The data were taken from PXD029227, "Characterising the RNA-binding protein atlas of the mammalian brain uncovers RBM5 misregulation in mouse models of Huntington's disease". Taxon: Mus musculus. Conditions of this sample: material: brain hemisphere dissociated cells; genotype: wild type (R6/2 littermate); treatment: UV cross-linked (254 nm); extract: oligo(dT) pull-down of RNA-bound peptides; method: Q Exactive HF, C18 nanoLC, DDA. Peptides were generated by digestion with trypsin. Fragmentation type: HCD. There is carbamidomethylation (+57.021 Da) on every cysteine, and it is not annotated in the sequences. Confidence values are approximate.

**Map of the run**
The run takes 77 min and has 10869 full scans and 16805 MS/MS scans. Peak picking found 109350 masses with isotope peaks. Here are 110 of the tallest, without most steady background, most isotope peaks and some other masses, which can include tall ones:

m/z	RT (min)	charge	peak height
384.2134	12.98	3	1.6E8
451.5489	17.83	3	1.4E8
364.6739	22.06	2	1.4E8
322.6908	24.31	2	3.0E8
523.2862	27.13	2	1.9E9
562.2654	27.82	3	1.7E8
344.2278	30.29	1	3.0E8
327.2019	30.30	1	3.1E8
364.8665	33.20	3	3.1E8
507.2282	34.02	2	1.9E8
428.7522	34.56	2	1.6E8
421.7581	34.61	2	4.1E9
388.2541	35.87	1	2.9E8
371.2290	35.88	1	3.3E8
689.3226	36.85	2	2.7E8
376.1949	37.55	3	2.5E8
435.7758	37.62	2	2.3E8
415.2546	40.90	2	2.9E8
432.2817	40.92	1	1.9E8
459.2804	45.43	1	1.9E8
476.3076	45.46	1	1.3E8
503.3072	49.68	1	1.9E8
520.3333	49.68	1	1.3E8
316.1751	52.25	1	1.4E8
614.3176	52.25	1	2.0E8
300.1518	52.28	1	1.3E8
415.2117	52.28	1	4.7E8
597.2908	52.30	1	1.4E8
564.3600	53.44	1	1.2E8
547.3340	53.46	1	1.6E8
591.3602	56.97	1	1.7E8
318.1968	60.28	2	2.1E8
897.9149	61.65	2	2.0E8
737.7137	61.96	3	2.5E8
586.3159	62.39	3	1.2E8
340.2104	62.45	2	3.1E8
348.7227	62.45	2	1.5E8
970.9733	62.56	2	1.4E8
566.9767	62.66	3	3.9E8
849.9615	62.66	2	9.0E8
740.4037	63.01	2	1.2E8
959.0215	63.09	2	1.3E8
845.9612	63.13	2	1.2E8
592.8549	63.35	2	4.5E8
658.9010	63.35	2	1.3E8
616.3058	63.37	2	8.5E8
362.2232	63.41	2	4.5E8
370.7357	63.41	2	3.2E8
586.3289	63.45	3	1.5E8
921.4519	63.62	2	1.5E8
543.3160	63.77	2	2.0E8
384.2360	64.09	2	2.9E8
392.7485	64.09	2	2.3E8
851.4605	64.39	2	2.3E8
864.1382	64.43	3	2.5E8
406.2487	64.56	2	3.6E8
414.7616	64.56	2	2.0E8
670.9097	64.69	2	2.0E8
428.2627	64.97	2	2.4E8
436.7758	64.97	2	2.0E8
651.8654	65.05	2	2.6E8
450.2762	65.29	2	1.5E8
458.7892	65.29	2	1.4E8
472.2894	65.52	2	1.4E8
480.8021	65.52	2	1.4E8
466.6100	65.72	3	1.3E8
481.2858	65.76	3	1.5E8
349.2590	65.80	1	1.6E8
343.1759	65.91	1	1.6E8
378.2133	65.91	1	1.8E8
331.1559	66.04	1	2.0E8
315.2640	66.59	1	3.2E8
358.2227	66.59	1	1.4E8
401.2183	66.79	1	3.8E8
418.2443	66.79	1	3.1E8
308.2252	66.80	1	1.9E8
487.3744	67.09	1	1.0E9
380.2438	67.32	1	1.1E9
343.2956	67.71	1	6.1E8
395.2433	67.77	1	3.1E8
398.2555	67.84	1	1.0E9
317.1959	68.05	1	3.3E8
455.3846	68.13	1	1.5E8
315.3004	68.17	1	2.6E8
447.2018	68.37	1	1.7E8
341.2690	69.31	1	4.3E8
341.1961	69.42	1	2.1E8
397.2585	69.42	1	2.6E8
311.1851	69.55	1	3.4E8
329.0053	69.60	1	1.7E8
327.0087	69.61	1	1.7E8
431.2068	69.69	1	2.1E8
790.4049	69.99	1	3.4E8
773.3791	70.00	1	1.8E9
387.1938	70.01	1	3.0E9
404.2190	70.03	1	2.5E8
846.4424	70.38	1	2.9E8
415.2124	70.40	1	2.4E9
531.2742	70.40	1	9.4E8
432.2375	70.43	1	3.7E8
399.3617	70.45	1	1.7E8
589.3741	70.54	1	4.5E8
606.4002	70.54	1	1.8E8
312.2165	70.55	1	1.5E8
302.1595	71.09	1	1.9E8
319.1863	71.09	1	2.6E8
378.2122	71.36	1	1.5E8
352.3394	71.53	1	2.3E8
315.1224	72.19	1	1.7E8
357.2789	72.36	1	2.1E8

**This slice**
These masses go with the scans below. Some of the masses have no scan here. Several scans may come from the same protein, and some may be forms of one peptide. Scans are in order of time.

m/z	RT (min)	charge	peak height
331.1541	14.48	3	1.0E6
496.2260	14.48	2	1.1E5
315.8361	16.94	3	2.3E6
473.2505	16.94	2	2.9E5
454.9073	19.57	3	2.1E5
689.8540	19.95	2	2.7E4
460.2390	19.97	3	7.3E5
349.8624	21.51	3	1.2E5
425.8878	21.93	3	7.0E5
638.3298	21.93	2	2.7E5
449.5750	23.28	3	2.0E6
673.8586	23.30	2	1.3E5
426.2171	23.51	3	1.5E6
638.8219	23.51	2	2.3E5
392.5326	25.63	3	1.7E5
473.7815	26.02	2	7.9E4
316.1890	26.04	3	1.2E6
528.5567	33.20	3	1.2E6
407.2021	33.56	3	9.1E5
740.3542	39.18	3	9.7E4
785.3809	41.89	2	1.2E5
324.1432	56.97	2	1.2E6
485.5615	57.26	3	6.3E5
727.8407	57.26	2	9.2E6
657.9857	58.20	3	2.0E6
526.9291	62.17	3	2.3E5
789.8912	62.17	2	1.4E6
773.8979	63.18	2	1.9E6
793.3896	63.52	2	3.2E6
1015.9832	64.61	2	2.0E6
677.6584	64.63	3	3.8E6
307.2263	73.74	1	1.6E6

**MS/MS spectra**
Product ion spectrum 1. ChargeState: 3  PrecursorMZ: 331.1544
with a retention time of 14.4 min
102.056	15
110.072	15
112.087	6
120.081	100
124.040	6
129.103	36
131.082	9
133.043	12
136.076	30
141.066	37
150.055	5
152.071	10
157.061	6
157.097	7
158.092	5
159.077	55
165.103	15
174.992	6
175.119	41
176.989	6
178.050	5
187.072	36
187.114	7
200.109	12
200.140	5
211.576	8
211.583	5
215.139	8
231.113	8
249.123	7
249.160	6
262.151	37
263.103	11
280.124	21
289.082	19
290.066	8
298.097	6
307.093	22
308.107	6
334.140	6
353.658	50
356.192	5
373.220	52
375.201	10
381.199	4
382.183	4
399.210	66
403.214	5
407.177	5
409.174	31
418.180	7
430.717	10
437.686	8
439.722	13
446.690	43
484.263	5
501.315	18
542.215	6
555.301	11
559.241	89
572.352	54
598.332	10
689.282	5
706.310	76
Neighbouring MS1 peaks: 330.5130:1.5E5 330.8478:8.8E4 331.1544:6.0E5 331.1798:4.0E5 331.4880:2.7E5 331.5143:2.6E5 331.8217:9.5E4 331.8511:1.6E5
Proposed peptide: VGEFCHSR (confident, 99%)
Fragment matches: immonium E at 102.056 | immonium H at 110.072 | immonium R-NH3 at 112.087 | immonium F at 120.081 | a2 at 129.103 | immonium C(cam) at 133.043 | b2 at 157.097 | y1-NH3 at 158.092 | internal GE-CO at 159.077 | y1 at 175.119 | internal GE at 187.072 | y3++ at 200.109 | y2 at 262.151 | y4++ at 280.124 | internal CH at 298.097 | internal FC at 308.107 | internal GEF at 334.140 | y5++ at 353.658 | y3-H2O at 381.199 | y3-NH3 at 382.183 | y3 at 399.210 | y6++ at 418.180 | y7-H2O++ at 437.686 | y7++ at 446.690 | y4-NH3 at 542.215 | y4 at 559.241 | y5-NH3 at 689.282 | y5 at 706.310

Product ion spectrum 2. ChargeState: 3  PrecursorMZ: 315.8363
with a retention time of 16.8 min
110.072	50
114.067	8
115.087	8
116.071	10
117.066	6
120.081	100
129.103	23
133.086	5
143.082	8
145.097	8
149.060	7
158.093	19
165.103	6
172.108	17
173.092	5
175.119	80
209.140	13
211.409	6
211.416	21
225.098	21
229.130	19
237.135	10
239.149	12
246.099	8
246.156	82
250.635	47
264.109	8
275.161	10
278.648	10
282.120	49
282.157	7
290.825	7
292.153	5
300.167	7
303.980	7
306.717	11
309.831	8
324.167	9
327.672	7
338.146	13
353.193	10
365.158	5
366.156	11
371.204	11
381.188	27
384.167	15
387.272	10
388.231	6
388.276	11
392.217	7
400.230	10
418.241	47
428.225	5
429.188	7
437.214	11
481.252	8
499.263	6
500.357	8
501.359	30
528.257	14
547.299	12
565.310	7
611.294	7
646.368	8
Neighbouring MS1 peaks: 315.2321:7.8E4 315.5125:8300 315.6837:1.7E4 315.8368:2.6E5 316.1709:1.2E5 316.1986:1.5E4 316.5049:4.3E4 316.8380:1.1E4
Proposed peptide: GSHVFTAAR (confident, 99%)
Fragment matches: immonium H at 110.072 | internal AA-CO at 115.087 | a2 at 117.066 | immonium F at 120.081 | internal AA at 143.082 | internal TA-CO at 145.097 | y1-NH3 at 158.093 | internal TA at 173.092 | y1 at 175.119 | internal HV-CO at 209.140 | internal SH at 225.098 | y2-NH3 at 229.130 | internal HV at 237.135 | y2 at 246.156 | b3-H2O at 264.109 | b3 at 282.120 | y3-NH3 at 300.167 | parent-H2O+++ at 309.831 | internal SHV at 324.167 | a4 at 353.193 | b4 at 381.188 | y7-H2O++ at 392.217 | y4-H2O at 400.230 | y4 at 418.241 | b5 at 528.257 | y5-H2O at 547.299 | y5 at 565.310 | b6-H2O at 611.294 | y6-H2O at 646.368

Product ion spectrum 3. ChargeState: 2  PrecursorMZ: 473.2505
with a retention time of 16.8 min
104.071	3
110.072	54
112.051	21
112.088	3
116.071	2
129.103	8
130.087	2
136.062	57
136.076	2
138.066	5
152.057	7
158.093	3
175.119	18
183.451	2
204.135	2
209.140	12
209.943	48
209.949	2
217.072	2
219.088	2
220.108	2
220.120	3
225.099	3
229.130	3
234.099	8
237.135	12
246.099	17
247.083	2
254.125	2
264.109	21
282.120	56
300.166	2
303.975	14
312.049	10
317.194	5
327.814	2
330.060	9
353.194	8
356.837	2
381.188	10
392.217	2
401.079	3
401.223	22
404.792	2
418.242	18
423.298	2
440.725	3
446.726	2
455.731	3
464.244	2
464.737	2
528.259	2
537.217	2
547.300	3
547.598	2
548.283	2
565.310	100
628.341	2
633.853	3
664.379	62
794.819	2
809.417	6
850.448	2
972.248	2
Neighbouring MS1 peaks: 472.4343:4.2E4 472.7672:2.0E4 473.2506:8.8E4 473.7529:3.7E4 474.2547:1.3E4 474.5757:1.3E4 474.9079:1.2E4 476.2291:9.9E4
The same neutral mass as scan 2, in a different charge state and at about the same time. The peaks in common include that scan's b3, b4, b5, y1, y4 and y5.
Proposed peptide: GSHVFTAAR (confident, 99%)
Fragment matches: immonium H at 110.072 | immonium R-NH3 at 112.088 | y1-NH3 at 158.093 | y1 at 175.119 | internal HV-CO at 209.140 | internal SH at 225.099 | y2-NH3 at 229.130 | internal HV at 237.135 | a3 at 254.125 | b3-H2O at 264.109 | b3 at 282.120 | y3-NH3 at 300.166 | y3 at 317.194 | a4 at 353.194 | b4 at 381.188 | y7-H2O++ at 392.217 | y7++ at 401.223 | y4 at 418.242 | parent-H2O++ at 464.244 | parent-NH3++ at 464.737 | b5 at 528.259 | y5-H2O at 547.300 | y5-NH3 at 548.283 | y5 at 565.310 | y6 at 664.379

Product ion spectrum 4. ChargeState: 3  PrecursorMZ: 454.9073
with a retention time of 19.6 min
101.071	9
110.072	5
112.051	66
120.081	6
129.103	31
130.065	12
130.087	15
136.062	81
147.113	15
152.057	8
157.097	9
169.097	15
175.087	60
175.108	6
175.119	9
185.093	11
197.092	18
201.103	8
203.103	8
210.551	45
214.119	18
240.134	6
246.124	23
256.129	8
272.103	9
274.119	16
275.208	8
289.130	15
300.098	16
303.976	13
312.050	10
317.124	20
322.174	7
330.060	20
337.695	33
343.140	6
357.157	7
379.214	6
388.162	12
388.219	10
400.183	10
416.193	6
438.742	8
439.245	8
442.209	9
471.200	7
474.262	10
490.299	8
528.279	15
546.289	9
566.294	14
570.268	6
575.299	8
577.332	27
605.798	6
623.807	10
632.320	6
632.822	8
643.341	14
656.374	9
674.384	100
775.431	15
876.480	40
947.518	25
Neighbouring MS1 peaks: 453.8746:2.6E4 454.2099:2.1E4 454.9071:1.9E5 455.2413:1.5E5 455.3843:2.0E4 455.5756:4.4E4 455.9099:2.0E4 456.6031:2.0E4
Proposed peptide: VNW[Oxidation]ATTPSSQKK (fairly confident, 90%)
Fragment matches: immonium Q at 101.071 | y1-H2O at 129.103 | y1-NH3 at 130.087 | y1 at 147.113 | b2-NH3 at 197.092 | b2 at 214.119 | y2 at 275.208 | y6++ at 337.695 | y7-H2O++ at 379.214 | internal NW[Oxidation]A at 388.162 | y7++ at 388.219 | internal PSSQ at 400.183 | b3 at 416.193 | y8++ at 438.742 | y8++ isotope at 439.245 | y9++ at 474.262 | y4 at 490.299 | internal PSSQK at 528.279 | y10-H2O++ at 566.294 | b5-H2O at 570.268 | y10++ at 575.299 | y5 at 577.332 | y11-NH3++ at 623.807 | y11++ at 632.320 | y11++ isotope at 632.822 | y6-H2O at 656.374 | y6 at 674.384 | y7 at 775.431 | y8 at 876.480 | y9 at 947.518

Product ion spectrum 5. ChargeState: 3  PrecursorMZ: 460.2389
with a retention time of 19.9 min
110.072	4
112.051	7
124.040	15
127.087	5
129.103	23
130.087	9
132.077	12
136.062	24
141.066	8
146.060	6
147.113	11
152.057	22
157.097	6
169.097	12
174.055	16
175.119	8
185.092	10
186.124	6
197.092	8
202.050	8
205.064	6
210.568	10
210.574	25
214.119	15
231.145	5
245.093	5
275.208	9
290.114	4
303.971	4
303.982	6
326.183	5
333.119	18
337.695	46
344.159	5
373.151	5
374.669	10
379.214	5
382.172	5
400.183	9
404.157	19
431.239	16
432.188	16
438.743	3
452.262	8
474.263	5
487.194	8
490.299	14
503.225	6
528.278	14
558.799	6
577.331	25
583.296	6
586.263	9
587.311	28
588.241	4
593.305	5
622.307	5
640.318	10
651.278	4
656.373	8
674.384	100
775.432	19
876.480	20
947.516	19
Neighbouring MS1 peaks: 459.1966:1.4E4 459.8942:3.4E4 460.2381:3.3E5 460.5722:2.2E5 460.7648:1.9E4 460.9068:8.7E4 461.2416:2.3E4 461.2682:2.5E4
Compared with scan 4, this peptide measures about 15.99 Da heavier. Shared peaks include that scan's y5, y6, y6++, y7, y8, y8++, y9 and y9++. Shifted by that mass, divided by the ion's charge: that scan's b3 to 432.188, y10++ to 583.296, y11++ to 640.318.
Proposed peptide: VNW[Dioxidation]ATTPSSQKK (fairly confident, 90%)
Fragment matches: y1-H2O at 129.103 | y1-NH3 at 130.087 | y1 at 147.113 | internal PS-CO at 157.097 | internal PS at 185.092 | a2 at 186.124 | b2-NH3 at 197.092 | b2 at 214.119 | y2 at 275.208 | internal W[Dioxidation]A at 290.114 | internal NW[Dioxidation] at 333.119 | y6++ at 337.695 | y7-H2O++ at 379.214 | internal PSSQ at 400.183 | internal NW[Dioxidation]A at 404.157 | b3 at 432.188 | y8++ at 438.743 | y9++ at 474.263 | y4 at 490.299 | b4 at 503.225 | internal PSSQK at 528.278 | y5 at 577.331 | y10++ at 583.296 | b5-H2O at 586.263 | y11++ at 640.318 | y6-H2O at 656.373 | y6 at 674.384 | y7 at 775.432 | y8 at 876.480 | y9 at 947.516

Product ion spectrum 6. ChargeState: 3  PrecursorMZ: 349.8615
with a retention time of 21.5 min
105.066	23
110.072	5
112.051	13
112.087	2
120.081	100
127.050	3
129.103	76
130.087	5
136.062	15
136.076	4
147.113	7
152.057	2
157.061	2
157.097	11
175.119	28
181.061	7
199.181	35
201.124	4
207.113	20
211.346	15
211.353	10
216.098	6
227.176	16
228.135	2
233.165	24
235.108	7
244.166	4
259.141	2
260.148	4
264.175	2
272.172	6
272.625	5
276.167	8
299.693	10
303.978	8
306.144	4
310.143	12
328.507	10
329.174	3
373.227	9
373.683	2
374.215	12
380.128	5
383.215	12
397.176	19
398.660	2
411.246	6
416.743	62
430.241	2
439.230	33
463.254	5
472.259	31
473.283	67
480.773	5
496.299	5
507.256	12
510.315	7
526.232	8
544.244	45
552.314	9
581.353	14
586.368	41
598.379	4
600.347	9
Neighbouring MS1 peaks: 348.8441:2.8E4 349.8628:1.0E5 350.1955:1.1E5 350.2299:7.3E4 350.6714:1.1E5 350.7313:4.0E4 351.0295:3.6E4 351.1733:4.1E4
Proposed peptide: SQSFAVRPR (confident, 99%)
Fragment matches: immonium R-NH3 at 112.087 | immonium F at 120.081 | y1 at 175.119 | b2 at 216.098 | y4++ at 264.175 | y2 at 272.172 | y5++ at 299.693 | internal SFA at 306.144 | y6++ at 373.227 | y3-NH3 at 411.246 | y7++ at 416.743 | y8-NH3++ at 472.259 | y8++ at 480.773 | y4-NH3 at 510.315 | y5-NH3 at 581.353 | y5 at 598.379

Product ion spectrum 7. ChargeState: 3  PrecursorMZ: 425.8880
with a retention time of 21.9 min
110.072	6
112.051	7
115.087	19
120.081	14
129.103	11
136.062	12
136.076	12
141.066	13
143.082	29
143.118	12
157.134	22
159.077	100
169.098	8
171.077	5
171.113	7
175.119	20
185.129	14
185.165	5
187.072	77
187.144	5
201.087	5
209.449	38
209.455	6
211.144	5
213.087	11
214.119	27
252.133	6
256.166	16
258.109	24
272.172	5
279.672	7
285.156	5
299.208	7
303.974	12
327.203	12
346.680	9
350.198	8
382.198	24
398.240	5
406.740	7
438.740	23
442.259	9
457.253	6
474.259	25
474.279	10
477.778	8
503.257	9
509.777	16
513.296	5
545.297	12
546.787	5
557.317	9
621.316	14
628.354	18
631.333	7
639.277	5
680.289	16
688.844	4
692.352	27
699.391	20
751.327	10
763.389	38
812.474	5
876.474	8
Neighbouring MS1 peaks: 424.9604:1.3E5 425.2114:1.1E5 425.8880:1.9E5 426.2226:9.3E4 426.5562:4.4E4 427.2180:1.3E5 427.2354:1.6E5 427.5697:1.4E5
Proposed peptide: DAAAALAAM[Oxidation]NGRK (confident, 99%)
Fragment matches: internal AA-CO at 115.087 | y1-H2O at 129.103 | internal AA at 143.082 | internal AL-CO at 157.134 | a2 at 159.077 | internal AL at 185.129 | b2 at 187.072 | internal AAA at 214.119 | internal AAL at 256.166 | b3 at 258.109 | internal AAAA at 285.156 | internal AAAL at 327.203 | y6++ at 346.680 | y7-CH4SO++ at 350.198 | y7++ at 382.198 | y8-CH4SO++ at 406.740 | y8++ at 438.740 | y9-CH4SO++ at 442.259 | y4-NH3 at 457.253 | y9++ at 474.259 | y4 at 474.279 | y10-CH4SO++ at 477.778 | y10++ at 509.777 | y11-CH4SO++ at 513.296 | y11++ at 545.297 | y5-CH4SO at 557.317 | y5 at 621.316 | y6-CH4SO at 628.354 | y6 at 692.352 | y7-CH4SO at 699.391 | y7 at 763.389 | y8-CH4SO at 812.474 | y8 at 876.474

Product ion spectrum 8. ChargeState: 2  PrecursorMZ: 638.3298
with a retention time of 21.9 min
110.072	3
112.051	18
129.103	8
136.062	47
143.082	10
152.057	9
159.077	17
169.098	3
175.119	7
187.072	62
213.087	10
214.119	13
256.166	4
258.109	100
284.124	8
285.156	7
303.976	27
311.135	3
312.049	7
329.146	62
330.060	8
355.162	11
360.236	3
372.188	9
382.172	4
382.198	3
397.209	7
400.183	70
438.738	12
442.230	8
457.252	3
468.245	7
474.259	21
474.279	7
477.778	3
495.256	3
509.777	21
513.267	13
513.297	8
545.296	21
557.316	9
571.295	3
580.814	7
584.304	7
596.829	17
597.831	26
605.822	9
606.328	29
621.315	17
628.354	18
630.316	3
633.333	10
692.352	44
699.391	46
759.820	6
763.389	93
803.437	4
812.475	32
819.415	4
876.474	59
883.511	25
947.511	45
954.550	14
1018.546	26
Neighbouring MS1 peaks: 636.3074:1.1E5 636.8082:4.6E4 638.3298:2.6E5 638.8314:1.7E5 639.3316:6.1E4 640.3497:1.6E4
Same neutral mass as scan 7, at another charge and at about the same time. Shared peaks include scan 7's y6, y7, y7++, y8, y8++, y9++, y10++ and y11++.
Proposed peptide: DAAAALAAM[Oxidation]NGRK (confident, 99%)
Fragment matches: y1-H2O at 129.103 | internal AA at 143.082 | a2 at 159.077 | b2 at 187.072 | internal AAA at 214.119 | internal AAL at 256.166 | b3 at 258.109 | internal AAAA at 285.156 | b4-H2O at 311.135 | b4 at 329.146 | y3 at 360.236 | a5 at 372.188 | b5-H2O at 382.172 | y7++ at 382.198 | b5 at 400.183 | y8++ at 438.738 | y4-NH3 at 457.252 | y9++ at 474.259 | y4 at 474.279 | y10-CH4SO++ at 477.778 | b6-H2O at 495.256 | y10++ at 509.777 | b6 at 513.267 | y11-CH4SO++ at 513.297 | y11++ at 545.296 | y5-CH4SO at 557.316 | y12++ at 580.814 | b7 at 584.304 | parent-CH4SO++ at 606.328 | y5 at 621.315 | y6-CH4SO at 628.354 | y6 at 692.352 | y7-CH4SO at 699.391 | y7 at 763.389 | y8-CH4SO at 812.475 | y8 at 876.474 | y9-CH4SO at 883.511 | y9 at 947.511 | y10-CH4SO at 954.550 | y10 at 1018.546

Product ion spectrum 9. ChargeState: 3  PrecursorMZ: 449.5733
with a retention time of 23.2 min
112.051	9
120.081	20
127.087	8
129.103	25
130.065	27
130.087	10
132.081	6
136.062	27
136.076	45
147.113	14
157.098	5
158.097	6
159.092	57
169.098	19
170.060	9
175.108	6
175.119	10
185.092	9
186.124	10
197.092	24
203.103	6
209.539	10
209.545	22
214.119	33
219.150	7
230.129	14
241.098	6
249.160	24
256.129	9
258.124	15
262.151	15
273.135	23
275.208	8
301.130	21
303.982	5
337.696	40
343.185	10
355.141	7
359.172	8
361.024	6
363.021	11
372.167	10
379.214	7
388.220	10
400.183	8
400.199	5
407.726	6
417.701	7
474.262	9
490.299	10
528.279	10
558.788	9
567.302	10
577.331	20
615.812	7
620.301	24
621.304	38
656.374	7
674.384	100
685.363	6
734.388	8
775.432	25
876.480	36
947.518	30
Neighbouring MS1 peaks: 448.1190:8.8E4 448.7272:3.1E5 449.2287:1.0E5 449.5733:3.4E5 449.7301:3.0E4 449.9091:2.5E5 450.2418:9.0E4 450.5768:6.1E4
Compared with scan 4, the neutral mass is about 16.00 Da lighter. Shared peaks include that scan's y5, y6, y6++, y7, y7++, y8, y9 and y9++. Moved by the same mass, divided by the ion's charge: scan 4's b3 to 400.199, y10++ to 567.302.
Proposed peptide: VNWATTPSSQKK (confident, 99%)
Fragment matches: y1-H2O at 129.103 | y1-NH3 at 130.087 | y1 at 147.113 | internal PS-CO at 157.098 | immonium W at 159.092 | internal TT-CO at 175.108 | internal PS at 185.092 | a2 at 186.124 | b2-NH3 at 197.092 | internal TT at 203.103 | b2 at 214.119 | internal WA-CO at 230.129 | internal WA at 258.124 | internal NW-CO at 273.135 | y2 at 275.208 | internal NW at 301.130 | y6++ at 337.696 | internal WAT at 359.172 | internal NWA at 372.167 | y7-H2O++ at 379.214 | y7++ at 388.220 | internal PSSQ at 400.183 | b3 at 400.199 | y9++ at 474.262 | y4 at 490.299 | internal PSSQK at 528.279 | y10-NH3++ at 558.788 | y10++ at 567.302 | y5 at 577.331 | y11-NH3++ at 615.812 | y6-H2O at 656.374 | y6 at 674.384 | y7 at 775.432 | y8 at 876.480 | y9 at 947.518

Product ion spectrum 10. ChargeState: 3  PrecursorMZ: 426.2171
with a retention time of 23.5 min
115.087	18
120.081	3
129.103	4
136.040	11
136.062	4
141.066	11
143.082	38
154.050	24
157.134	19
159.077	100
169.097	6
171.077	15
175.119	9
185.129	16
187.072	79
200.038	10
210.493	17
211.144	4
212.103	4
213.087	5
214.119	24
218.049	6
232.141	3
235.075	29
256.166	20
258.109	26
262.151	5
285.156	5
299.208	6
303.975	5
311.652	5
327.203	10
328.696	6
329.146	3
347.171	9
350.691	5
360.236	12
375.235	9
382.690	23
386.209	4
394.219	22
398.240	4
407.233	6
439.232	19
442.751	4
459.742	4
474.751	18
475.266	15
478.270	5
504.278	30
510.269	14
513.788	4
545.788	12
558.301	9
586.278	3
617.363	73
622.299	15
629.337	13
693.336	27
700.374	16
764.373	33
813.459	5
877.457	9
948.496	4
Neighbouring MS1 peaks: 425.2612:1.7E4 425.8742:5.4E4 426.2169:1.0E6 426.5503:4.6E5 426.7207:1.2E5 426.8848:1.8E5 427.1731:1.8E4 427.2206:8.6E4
Compared with scan 8, this peptide measures about 0.98 Da heavier. Recurring here: scan 8's b2, b3, b4 and y3. Shifted by that mass, divided by the ion's charge: scan 8's y4 to 475.266, y5 to 622.299, y6 to 693.336, y7 to 764.373, y7++ to 382.690.
Proposed peptide: DAAAALAAM[Oxidation]N[Deamidated]GRK (confident, 99%)
Fragment matches: internal AA-CO at 115.087 | y1-H2O at 129.103 | internal AA at 143.082 | internal AL-CO at 157.134 | a2 at 159.077 | internal AL at 185.129 | b2 at 187.072 | internal AAA at 214.119 | internal AAL at 256.166 | b3 at 258.109 | internal AAAA at 285.156 | y5++ at 311.652 | internal AAAL at 327.203 | b4 at 329.146 | y6++ at 347.171 | y7-CH4SO++ at 350.691 | y3 at 360.236 | y7++ at 382.690 | y8-CH4SO++ at 407.233 | y8++ at 439.232 | y9-CH4SO++ at 442.751 | y9++ at 474.751 | y4 at 475.266 | y10-CH4SO++ at 478.270 | y10++ at 510.269 | y11-CH4SO++ at 513.788 | y11++ at 545.788 | y5-CH4SO at 558.301 | y5 at 622.299 | y6-CH4SO at 629.337 | y6 at 693.336 | y7-CH4SO at 700.374 | y7 at 764.373 | y8-CH4SO at 813.459 | y8 at 877.457 | y9 at 948.496

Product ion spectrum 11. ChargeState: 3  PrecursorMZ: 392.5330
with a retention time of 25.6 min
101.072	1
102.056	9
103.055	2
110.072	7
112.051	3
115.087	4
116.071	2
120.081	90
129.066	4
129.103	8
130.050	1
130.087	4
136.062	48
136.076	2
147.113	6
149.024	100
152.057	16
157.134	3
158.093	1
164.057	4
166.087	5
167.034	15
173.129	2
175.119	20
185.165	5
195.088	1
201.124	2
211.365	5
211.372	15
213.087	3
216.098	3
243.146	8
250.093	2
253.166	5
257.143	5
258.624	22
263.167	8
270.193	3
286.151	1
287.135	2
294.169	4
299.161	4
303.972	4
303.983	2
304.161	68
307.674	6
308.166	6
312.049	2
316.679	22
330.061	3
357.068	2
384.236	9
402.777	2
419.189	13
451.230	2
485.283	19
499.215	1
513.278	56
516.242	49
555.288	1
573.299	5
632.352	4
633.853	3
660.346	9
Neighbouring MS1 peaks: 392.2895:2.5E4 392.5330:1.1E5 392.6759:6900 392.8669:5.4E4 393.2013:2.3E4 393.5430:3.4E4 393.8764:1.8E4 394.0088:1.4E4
Proposed peptide: LRNEFPDER (confident, 99%)
Fragment matches: immonium E at 102.056 | immonium F at 120.081 | y1-NH3 at 158.093 | y1 at 175.119 | internal PD at 213.087 | b2-NH3 at 253.166 | b4++ at 257.143 | y4++ at 258.624 | b2 at 270.193 | y2-H2O at 286.151 | y2-NH3 at 287.135 | y2 at 304.161 | b3 at 384.236 | y3 at 419.189 | a4 at 485.283 | y4-NH3 at 499.215 | b4 at 513.278 | y4 at 516.242 | a5 at 632.352 | b5 at 660.346

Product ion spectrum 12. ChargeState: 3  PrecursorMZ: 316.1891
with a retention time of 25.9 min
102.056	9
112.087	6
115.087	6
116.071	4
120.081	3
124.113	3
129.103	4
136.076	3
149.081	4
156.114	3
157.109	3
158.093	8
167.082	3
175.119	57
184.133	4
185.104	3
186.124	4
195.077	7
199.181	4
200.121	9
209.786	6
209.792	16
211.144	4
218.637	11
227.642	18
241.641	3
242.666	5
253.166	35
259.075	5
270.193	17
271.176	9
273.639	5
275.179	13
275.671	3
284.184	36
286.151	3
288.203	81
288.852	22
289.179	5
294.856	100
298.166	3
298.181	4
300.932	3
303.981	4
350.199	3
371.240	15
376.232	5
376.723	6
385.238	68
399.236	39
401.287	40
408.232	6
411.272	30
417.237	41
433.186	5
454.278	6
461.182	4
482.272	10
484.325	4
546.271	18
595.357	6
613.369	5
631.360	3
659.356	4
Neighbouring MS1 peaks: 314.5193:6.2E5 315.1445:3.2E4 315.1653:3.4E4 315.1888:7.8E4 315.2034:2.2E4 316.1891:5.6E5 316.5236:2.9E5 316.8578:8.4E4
Proposed peptide: LREM[Oxidation]LIR (confident, 99%)
Fragment matches: immonium E at 102.056 | immonium R-NH3 at 112.087 | y1-H2O at 157.109 | y1-NH3 at 158.093 | y1 at 175.119 | b3++ at 200.121 | b2-NH3 at 253.166 | b2 at 270.193 | y2-NH3 at 271.176 | b4++ at 273.639 | internal RE at 286.151 | y2 at 288.203 | parent-CH4SO+++ at 294.856 | a3 at 371.240 | y6-CH4SO++ at 385.238 | b3 at 399.236 | y3 at 401.287 | y6-H2O++ at 408.232 | y6++ at 417.237 | internal REM[Oxidation] at 433.186 | b4-CH4SO at 482.272 | y4-CH4SO at 484.325 | b4 at 546.271 | b5-CH4SO at 595.357 | y5-CH4SO at 613.369 | a5 at 631.360 | b5 at 659.356

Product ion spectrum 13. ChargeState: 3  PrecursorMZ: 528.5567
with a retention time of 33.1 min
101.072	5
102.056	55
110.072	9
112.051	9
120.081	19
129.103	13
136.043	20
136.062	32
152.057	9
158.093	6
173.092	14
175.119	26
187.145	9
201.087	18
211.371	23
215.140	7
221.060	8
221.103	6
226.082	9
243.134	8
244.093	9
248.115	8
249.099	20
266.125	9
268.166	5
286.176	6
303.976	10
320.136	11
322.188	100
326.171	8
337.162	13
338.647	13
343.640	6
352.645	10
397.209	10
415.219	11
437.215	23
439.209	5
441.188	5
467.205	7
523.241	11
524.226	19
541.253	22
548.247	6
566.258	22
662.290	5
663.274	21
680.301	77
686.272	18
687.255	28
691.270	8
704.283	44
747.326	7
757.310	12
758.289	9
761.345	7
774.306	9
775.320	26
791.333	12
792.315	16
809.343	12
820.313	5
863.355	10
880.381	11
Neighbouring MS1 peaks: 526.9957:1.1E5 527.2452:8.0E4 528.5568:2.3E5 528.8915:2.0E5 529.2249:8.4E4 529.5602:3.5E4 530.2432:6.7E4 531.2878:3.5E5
Proposed peptide: QHAFGM[Dioxidation]AENEDFR (fairly confident, 90%)
Fragment matches: a1 at 101.072 | immonium E at 102.056 | immonium H at 110.072 | immonium F at 120.081 | y1-NH3 at 158.093 | internal AE-CO at 173.092 | y1 at 175.119 | internal AE at 201.087 | internal GM[Dioxidation] at 221.060 | internal EN-H2O at 226.082 | internal EN at 244.093 | b2-H2O at 248.115 | b2-NH3 at 249.099 | b2 at 266.125 | b3-NH3 at 320.136 | y2 at 322.188 | b3 at 337.162 | b6-H2O++ at 343.640 | b6++ at 352.645 | y3 at 437.215 | b4-NH3 at 467.205 | b5-H2O at 523.241 | b5-NH3 at 524.226 | b5 at 541.253 | y4-H2O at 548.247 | y4 at 566.258 | y5-H2O at 662.290 | y5-NH3 at 663.274 | y5 at 680.301 | b6-H2O at 686.272 | b6-NH3 at 687.255 | b6 at 704.283 | a7 at 747.326 | b7-H2O at 757.310 | b7-NH3 at 758.289 | b7 at 775.320 | y6-H2O at 791.333 | y6-NH3 at 792.315 | y6 at 809.343 | y7-NH3 at 863.355 | y7 at 880.381

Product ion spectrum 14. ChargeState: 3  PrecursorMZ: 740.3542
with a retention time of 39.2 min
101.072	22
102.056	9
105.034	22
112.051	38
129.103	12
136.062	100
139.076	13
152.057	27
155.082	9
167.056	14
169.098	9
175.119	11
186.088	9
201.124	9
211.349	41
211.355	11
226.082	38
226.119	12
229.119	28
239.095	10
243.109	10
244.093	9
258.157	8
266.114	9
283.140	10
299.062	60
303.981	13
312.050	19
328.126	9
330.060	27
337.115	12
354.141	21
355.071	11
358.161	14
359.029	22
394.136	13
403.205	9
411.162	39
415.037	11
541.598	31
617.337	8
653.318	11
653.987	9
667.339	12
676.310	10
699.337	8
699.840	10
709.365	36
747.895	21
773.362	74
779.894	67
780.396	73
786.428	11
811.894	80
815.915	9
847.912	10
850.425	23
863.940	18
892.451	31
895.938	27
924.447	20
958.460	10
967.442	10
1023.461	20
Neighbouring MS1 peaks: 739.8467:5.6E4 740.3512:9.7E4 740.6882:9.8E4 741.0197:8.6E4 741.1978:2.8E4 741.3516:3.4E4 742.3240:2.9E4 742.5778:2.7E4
Proposed peptide: ENQGPAPQGLM[Oxidation]IGHPPQEM[Oxidation]R (fairly confident, 90%)
Fragment matches: immonium Q at 101.072 | a1 at 102.056 | y1 at 175.119 | b2-H2O at 226.082 | internal GPA at 226.119 | b2 at 244.093 | y2-CH4SO at 258.157 | internal QGP at 283.140 | b3-H2O at 354.141 | b4-H2O at 411.162 | y12-CH4SO++ at 667.339 | y5 at 676.310 | y12++ at 699.337 | y12++ isotope at 699.840 | y6-CH4SO at 709.365 | y6 at 773.362 | y14-CH4SO++ at 779.894 | y14-CH4SO++ isotope at 780.396 | y14++ at 811.894 | y16-CH4SO++ at 863.940 | y17-CH4SO++ at 892.451 | y16++ at 895.938 | y17++ at 924.447 | y8 at 967.442

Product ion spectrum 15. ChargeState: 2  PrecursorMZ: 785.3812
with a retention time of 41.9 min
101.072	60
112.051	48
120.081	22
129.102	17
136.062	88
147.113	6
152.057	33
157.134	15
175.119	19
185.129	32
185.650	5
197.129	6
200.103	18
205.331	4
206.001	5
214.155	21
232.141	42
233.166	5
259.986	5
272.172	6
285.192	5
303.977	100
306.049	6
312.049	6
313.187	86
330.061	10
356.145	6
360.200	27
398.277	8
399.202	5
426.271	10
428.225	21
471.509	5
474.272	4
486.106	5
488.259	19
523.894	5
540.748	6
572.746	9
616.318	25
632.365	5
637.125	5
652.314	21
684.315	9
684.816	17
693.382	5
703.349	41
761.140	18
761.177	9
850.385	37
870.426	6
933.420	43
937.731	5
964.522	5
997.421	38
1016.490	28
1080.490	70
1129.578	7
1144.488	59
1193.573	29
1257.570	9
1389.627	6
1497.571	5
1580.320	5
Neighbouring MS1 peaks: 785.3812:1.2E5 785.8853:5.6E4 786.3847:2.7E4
Proposed peptide: LAQLFM[Oxidation]M[Oxidation]SQQQGR (confident, 99%)
Fragment matches: immonium Q at 101.072 | immonium F at 120.081 | a2 at 157.134 | y1 at 175.119 | b2 at 185.129 | y2 at 232.141 | a3 at 285.192 | b3 at 313.187 | y3 at 360.200 | a4 at 398.277 | b4 at 426.271 | y4 at 488.259 | y9-CH4SO++ at 540.748 | y9++ at 572.746 | y5 at 616.318 | y11-H2O++ at 684.315 | y6 at 703.349 | y7 at 850.385 | y8-CH4SO at 933.420 | y8 at 997.421 | y9-CH4SO at 1080.490 | y9 at 1144.488 | y10-CH4SO at 1193.573 | y10 at 1257.570

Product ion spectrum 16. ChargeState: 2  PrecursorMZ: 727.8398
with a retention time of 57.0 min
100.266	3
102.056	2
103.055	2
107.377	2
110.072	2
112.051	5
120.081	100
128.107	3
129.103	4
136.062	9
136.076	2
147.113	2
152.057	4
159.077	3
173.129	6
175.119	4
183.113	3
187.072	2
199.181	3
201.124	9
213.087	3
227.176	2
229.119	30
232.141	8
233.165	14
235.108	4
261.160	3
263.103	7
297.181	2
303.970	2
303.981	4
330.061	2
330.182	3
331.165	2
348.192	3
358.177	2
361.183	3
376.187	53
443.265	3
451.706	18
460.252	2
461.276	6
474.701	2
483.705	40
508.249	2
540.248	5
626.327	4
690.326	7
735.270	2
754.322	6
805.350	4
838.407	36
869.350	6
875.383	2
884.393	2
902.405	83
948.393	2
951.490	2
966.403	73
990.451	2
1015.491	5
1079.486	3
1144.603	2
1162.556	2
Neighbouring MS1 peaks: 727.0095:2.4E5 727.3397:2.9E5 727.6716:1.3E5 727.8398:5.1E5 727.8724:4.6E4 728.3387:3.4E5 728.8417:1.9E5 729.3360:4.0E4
Proposed peptide: LDFLPDM[Oxidation]M[Oxidation]VEGR (confident, 99%)
Fragment matches: immonium E at 102.056 | immonium F at 120.081 | internal EG-CO at 159.077 | y1 at 175.119 | internal EG at 187.072 | a2 at 201.124 | internal PD at 213.087 | b2 at 229.119 | y2 at 232.141 | internal FL-CO at 233.165 | internal DF-CO at 235.108 | internal FL at 261.160 | internal DF at 263.103 | a3 at 348.192 | b3-H2O at 358.177 | y3 at 361.183 | b3 at 376.187 | y8-CH4SO++ at 451.706 | y4 at 460.252 | y8-H2O++ at 474.701 | y8++ at 483.705 | y9-CH4SO++ at 508.249 | y9++ at 540.248 | y6-CH4SO at 690.326 | internal PDM[Oxidation]M[Oxidation]VE at 735.270 | y6 at 754.322 | y7-CH4SO at 805.350 | y7 at 869.350 | y8-CH4SO at 902.405 | y8-H2O at 948.393 | y8 at 966.403 | y9-CH4SO at 1015.491 | y9 at 1079.486 | y10-CH4SO at 1162.556

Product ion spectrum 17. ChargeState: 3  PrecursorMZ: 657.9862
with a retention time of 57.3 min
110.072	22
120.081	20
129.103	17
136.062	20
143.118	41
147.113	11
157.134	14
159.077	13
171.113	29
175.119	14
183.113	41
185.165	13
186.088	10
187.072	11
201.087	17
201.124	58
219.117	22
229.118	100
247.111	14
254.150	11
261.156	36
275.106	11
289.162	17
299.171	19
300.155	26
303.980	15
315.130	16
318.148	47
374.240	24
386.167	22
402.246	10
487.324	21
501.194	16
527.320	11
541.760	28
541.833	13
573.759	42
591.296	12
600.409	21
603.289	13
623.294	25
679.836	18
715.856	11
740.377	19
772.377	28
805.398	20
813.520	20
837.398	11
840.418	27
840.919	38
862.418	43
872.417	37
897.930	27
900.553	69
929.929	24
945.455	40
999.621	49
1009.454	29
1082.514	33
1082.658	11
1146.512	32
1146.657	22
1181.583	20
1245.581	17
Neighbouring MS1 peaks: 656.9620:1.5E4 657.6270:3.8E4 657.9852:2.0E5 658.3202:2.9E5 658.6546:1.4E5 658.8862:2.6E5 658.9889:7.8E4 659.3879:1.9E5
Proposed peptide: LDAENAIVHM[Oxidation]GGQW[Dioxidation]LGGR (fairly confident, 90%)
Fragment matches: immonium H at 110.072 | y1 at 175.119 | a2 at 201.124 | b2 at 229.118 | y3 at 289.162 | internal NAI at 299.171 | b3 at 300.155 | internal AEN at 315.130 | internal AENA at 386.167 | y4 at 402.246 | y10-CH4SO++ at 541.760 | y10++ at 573.759 | y11-CH4SO++ at 591.296 | y5-NH3 at 603.289 | y11++ at 623.294 | y12++ at 679.836 | y14-CH4SO++ at 740.377 | y14++ at 772.377 | y7 at 805.398 | y16-CH4SO++ at 840.418 | y16-CH4SO++ isotope at 840.919 | y8 at 862.418 | y16++ at 872.417 | y17-CH4SO++ at 897.930 | y17++ at 929.929 | y9-CH4SO at 945.455 | y9 at 1009.454 | y10-CH4SO at 1082.514 | y10 at 1146.512 | y11-CH4SO at 1181.583 | y11 at 1245.581

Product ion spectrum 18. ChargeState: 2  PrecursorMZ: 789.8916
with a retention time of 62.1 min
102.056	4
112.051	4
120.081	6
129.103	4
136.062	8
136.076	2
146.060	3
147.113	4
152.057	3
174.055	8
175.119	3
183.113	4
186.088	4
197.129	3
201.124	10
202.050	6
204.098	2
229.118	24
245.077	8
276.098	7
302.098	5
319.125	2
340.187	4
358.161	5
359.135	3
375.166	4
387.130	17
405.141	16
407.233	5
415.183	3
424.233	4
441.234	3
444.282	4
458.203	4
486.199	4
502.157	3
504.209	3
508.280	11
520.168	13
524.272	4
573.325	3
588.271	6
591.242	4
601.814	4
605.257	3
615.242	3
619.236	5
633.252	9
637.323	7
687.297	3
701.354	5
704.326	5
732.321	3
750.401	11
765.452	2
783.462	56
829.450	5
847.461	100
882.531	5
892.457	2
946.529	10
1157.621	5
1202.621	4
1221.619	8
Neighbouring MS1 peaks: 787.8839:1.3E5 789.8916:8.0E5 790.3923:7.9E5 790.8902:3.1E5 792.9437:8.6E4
Proposed peptide: LDEGW[Dioxidation]VPLETM[Oxidation]IK (fairly confident, 90%)
Fragment matches: immonium E at 102.056 | y1-H2O at 129.103 | y1 at 147.113 | internal VP at 197.129 | a2 at 201.124 | b2 at 229.118 | internal DE at 245.077 | internal GW[Dioxidation] at 276.098 | internal DEG at 302.098 | internal PLE at 340.187 | b3 at 358.161 | internal GW[Dioxidation]V at 375.166 | internal EGW[Dioxidation]-H2O at 387.130 | internal EGW[Dioxidation] at 405.141 | y3 at 407.233 | b4 at 415.183 | y7++ at 424.233 | internal PLET at 441.234 | y4-CH4SO at 444.282 | internal EGW[Dioxidation]V at 504.209 | y4 at 508.280 | internal DEGW[Dioxidation] at 520.168 | y5-CH4SO at 573.325 | internal PLETM[Oxidation] at 588.271 | a5 at 605.257 | b5-H2O at 615.242 | b5 at 633.252 | y5 at 637.323 | internal PLETM[Oxidation]I at 701.354 | a6 at 704.326 | b6 at 732.321 | y6 at 750.401 | y7-CH4SO at 783.462 | y7-H2O at 829.450 | y7 at 847.461 | y8-CH4SO at 882.531 | y8 at 946.529 | y10-CH4SO at 1157.621 | y10 at 1221.619

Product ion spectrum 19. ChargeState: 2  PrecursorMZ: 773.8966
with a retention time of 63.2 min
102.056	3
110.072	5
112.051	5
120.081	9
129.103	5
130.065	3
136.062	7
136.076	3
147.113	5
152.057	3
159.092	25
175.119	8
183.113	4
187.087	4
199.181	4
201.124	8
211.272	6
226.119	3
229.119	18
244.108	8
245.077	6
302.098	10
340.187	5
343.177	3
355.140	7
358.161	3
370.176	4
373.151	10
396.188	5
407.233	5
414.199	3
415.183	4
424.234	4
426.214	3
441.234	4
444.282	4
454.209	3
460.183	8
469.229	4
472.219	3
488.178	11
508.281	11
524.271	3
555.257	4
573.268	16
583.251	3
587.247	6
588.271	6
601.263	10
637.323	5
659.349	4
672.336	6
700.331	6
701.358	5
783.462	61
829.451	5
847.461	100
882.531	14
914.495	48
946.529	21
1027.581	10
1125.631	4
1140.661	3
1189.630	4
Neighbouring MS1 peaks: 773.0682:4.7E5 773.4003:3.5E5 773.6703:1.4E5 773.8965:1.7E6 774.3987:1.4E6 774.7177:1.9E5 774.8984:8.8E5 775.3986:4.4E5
Against scan 18, the neutral mass is about 31.99 Da lighter. The peaks in common include scan 18's b4, y1, y3, y4, y5, y7, y7++ and y8. Shifted by that mass: scan 18's b5 to 601.263, b6 to 700.331, y10 to 1189.630.
Proposed peptide: LDEGWVPLETM[Oxidation]IK (confident, 99%)
Fragment matches: immonium E at 102.056 | y1-H2O at 129.103 | y1 at 147.113 | immonium W at 159.092 | a2 at 201.124 | b2 at 229.119 | internal DEG at 302.098 | internal PLE at 340.187 | internal GWV at 343.177 | internal EGW-H2O at 355.140 | b3 at 358.161 | internal EGW at 373.151 | y3 at 407.233 | b4 at 415.183 | y7++ at 424.234 | internal PLET at 441.234 | y4-CH4SO at 444.282 | internal EGWV at 472.219 | internal DEGW at 488.178 | y4 at 508.281 | a5 at 573.268 | b5-H2O at 583.251 | internal PLETM[Oxidation] at 588.271 | b5 at 601.263 | y5 at 637.323 | a6 at 672.336 | b6 at 700.331 | internal PLETM[Oxidation]I at 701.358 | y7-CH4SO at 783.462 | y7-H2O at 829.451 | y7 at 847.461 | y8-CH4SO at 882.531 | y8 at 946.529 | y10-CH4SO at 1125.631 | y10 at 1189.630

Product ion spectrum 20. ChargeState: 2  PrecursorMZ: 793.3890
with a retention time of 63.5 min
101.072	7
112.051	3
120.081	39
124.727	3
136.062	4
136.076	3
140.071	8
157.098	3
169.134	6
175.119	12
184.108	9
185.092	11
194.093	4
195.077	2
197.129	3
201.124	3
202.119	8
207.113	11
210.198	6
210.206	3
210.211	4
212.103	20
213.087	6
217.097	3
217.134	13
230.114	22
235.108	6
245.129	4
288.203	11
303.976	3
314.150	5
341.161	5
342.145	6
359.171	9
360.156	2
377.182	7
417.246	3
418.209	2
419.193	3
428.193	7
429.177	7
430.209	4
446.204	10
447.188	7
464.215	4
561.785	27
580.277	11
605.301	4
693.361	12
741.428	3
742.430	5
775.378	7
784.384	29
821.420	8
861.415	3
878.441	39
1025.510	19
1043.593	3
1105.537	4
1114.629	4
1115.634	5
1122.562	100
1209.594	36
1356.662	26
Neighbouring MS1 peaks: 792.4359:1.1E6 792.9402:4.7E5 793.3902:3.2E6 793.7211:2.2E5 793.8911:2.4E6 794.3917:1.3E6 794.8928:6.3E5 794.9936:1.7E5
Proposed peptide: QTFSPFGQIM[Dioxidation]EIR (fairly confident, 90%)
Fragment matches: a1 at 101.072 | immonium F at 120.081 | internal SP-CO at 157.098 | y1 at 175.119 | internal SP at 185.092 | a2 at 202.119 | internal FS-CO at 207.113 | b2-H2O at 212.103 | b2-NH3 at 213.087 | internal FS-H2O at 217.097 | internal PF-CO at 217.134 | b2 at 230.114 | internal FS at 235.108 | internal PF at 245.129 | y2 at 288.203 | b3-H2O at 359.171 | b3-NH3 at 360.156 | b3 at 377.182 | y3 at 417.246 | internal PFGQ at 430.209 | b4-H2O at 446.204 | b4-NH3 at 447.188 | b4 at 464.215 | y9++ at 561.785 | y4 at 580.277 | y10++ at 605.301 | y5 at 693.361 | parent-H2O++ at 784.384 | y6 at 821.420 | y7-NH3 at 861.415 | y7 at 878.441 | y8 at 1025.510 | y9-NH3 at 1105.537 | y9 at 1122.562 | y10 at 1209.594 | y11 at 1356.662

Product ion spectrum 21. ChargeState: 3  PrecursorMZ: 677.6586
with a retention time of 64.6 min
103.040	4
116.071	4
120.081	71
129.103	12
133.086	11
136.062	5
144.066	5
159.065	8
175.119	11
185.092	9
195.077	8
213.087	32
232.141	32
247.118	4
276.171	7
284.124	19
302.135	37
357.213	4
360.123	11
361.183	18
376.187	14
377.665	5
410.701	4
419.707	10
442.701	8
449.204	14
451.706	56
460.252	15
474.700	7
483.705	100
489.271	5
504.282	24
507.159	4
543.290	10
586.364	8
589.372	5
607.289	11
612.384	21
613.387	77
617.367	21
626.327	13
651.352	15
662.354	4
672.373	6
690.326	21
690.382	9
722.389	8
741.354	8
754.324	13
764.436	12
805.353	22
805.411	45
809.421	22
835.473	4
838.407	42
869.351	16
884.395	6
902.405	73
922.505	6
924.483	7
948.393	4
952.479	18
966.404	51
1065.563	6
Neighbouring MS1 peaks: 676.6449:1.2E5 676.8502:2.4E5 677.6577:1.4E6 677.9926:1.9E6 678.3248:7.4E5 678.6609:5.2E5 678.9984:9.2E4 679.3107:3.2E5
Relative to scan 16, the neutral mass is about 576.29 Da heavier. The peaks in common include scan 16's y1, y2, y3, y4, y6, y7, y8 and y8++. Moved by the same mass: scan 16's b2 to 805.411 (b7 here), b3 to 952.479 (b8 here).
Proposed peptide: [Acetyl]-TSAFKLDFLPDM[Oxidation]M[Oxidation]VEGR (confident, 99%)
Fragment matches: a1 at 116.071 | immonium F at 120.081 | b1 at 144.066 | y1 at 175.119 | b2-H2O at 213.087 | y2 at 232.141 | internal FK at 276.171 | b3-H2O at 284.124 | b3 at 302.135 | internal KLD at 357.213 | internal PDM[Oxidation] at 360.123 | y3 at 361.183 | internal LDF at 376.187 | y6++ at 377.665 | b4 at 449.204 | y8-CH4SO++ at 451.706 | y4 at 460.252 | y8-H2O++ at 474.700 | y8++ at 483.705 | internal LDFL at 489.271 | internal FKLD at 504.282 | internal PDM[Oxidation]M[Oxidation] at 507.159 | y5-CH4SO at 543.290 | y5 at 607.289 | b6-H2O at 672.373 | y6-CH4SO at 690.326 | b6 at 690.382 | y6 at 754.324 | y7-CH4SO at 805.353 | b7 at 805.411 | y7 at 869.351 | y8-CH4SO at 902.405 | a8 at 924.483 | y8-H2O at 948.393 | b8 at 952.479 | y8 at 966.404 | b9 at 1065.563

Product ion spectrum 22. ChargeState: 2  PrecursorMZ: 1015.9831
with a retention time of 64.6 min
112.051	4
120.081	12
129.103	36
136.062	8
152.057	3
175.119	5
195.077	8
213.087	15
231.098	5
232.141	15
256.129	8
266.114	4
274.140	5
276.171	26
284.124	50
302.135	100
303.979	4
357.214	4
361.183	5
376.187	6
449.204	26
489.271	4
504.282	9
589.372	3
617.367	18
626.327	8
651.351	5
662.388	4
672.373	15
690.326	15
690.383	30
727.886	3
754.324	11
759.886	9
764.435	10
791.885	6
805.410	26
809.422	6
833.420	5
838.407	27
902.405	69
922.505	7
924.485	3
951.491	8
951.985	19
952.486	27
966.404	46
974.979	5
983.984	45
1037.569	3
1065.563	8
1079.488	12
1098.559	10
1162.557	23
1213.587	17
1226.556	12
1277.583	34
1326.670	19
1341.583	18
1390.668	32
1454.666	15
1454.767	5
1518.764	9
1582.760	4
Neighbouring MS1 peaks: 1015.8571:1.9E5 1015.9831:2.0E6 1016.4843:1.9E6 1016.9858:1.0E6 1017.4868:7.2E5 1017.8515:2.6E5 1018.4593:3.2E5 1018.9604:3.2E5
Same neutral mass as scan 21, in a different charge state and at about the same time. The peaks in common include scan 21's b7, b8, b9, y1, y2, y3, y6 and y8.
Proposed peptide: [Acetyl]-TSAFKLDFLPDM[Oxidation]M[Oxidation]VEGR (confident, 99%)
Fragment matches: immonium F at 120.081 | y1 at 175.119 | b2-H2O at 213.087 | b2 at 231.098 | y2 at 232.141 | a3 at 274.140 | internal FK at 276.171 | b3-H2O at 284.124 | b3 at 302.135 | internal KLD at 357.214 | y3 at 361.183 | internal LDF at 376.187 | b4 at 449.204 | internal LDFL at 489.271 | internal FKLD at 504.282 | a6 at 662.388 | b6-H2O at 672.373 | y6-CH4SO at 690.326 | b6 at 690.383 | y6 at 754.324 | y13-CH4SO++ at 759.886 | y13++ at 791.885 | b7 at 805.410 | y8-CH4SO at 902.405 | a8 at 924.485 | b8 at 952.486 | y8 at 966.404 | parent-CH4SO++ at 983.984 | a9 at 1037.569 | b9 at 1065.563 | y9 at 1079.488 | y10-CH4SO at 1162.557 | y10 at 1226.556 | y11-CH4SO at 1277.583 | y11 at 1341.583 | y12-CH4SO at 1390.668 | y12 at 1454.666 | y13-CH4SO at 1518.764 | y13 at 1582.760

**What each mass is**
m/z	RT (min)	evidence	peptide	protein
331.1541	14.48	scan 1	VGEFCHSR	Uba1
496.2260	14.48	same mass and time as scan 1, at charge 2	VGEFCHSR	Uba1
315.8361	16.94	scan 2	GSHVFTAAR	Ssb
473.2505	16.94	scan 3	GSHVFTAAR	Ssb
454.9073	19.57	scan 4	VNW[Oxidation]ATTPSSQKK	Tial1 (or a close relative)
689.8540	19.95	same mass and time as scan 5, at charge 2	VNW[Dioxidation]ATTPSSQKK	Tial1 (or a close relative)
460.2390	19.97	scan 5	VNW[Dioxidation]ATTPSSQKK	Tial1 (or a close relative)
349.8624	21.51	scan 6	SQSFAVRPR	Caskin1
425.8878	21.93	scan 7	DAAAALAAM[Oxidation]NGRK	Tial1
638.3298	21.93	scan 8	DAAAALAAM[Oxidation]NGRK	Tial1
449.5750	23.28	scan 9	VNWATTPSSQKK	Tial1 (or a close relative)
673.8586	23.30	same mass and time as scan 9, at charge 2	VNWATTPSSQKK	Tial1 (or a close relative)
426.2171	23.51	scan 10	DAAAALAAM[Oxidation]N[Deamidated]GRK	Tial1
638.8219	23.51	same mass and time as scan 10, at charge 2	DAAAALAAM[Oxidation]N[Deamidated]GRK	Tial1
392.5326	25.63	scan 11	LRNEFPDER	Gde1
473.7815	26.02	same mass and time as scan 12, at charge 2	LREM[Oxidation]LIR	Septin11 (or a close relative)
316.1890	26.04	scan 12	LREM[Oxidation]LIR	Septin11 (or a close relative)
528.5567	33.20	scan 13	QHAFGM[Dioxidation]AENEDFR	Syn2
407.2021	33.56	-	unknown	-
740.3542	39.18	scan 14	ENQGPAPQGLM[Oxidation]IGHPPQEM[Oxidation]R	Wdr33
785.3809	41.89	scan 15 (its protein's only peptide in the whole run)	LAQLFM[Oxidation]M[Oxidation]SQQQGR	RIKEN cDNA D430041D05 gene (A0A2R8VKG2) (rests on one peptide)
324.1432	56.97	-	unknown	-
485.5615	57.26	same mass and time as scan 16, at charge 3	LDFLPDM[Oxidation]M[Oxidation]VEGR	Celf2
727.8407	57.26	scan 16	LDFLPDM[Oxidation]M[Oxidation]VEGR	Celf2
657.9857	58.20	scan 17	LDAENAIVHM[Oxidation]GGQW[Dioxidation]LGGR	Tial1
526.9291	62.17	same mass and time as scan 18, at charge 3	LDEGW[Dioxidation]VPLETM[Oxidation]IK	Ssb
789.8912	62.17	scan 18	LDEGW[Dioxidation]VPLETM[Oxidation]IK	Ssb
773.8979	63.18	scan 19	LDEGWVPLETM[Oxidation]IK	Ssb
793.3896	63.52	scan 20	QTFSPFGQIM[Dioxidation]EIR	Tial1 (or a close relative)
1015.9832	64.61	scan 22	[Acetyl]-TSAFKLDFLPDM[Oxidation]M[Oxidation]VEGR	Celf2
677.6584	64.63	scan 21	[Acetyl]-TSAFKLDFLPDM[Oxidation]M[Oxidation]VEGR	Celf2
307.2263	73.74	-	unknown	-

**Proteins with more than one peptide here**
- Scans 2, 3, 18 and 19: 2 peptides of Lupus La protein homolog (Ssb, P32067). These scans cover residues 42-54 and 341-349 of its 415 residues.
- Scans 4, 5, 7, 8, 9, 10, 17 and 20: 4 peptides of Nucleolysin TIAR (Tial1, P70318). These scans cover residues 77-89, 97-108, 166-183 and 240-252 of its 392 residues. 2 of the peptides could also come from a close relative.
- Scans 16, 21 and 22: 2 peptides of CUGBP, Elav-like family member 2 (Celf2, A0AAA9WVX7). These scans cover residues 2-18 of its 519 residues.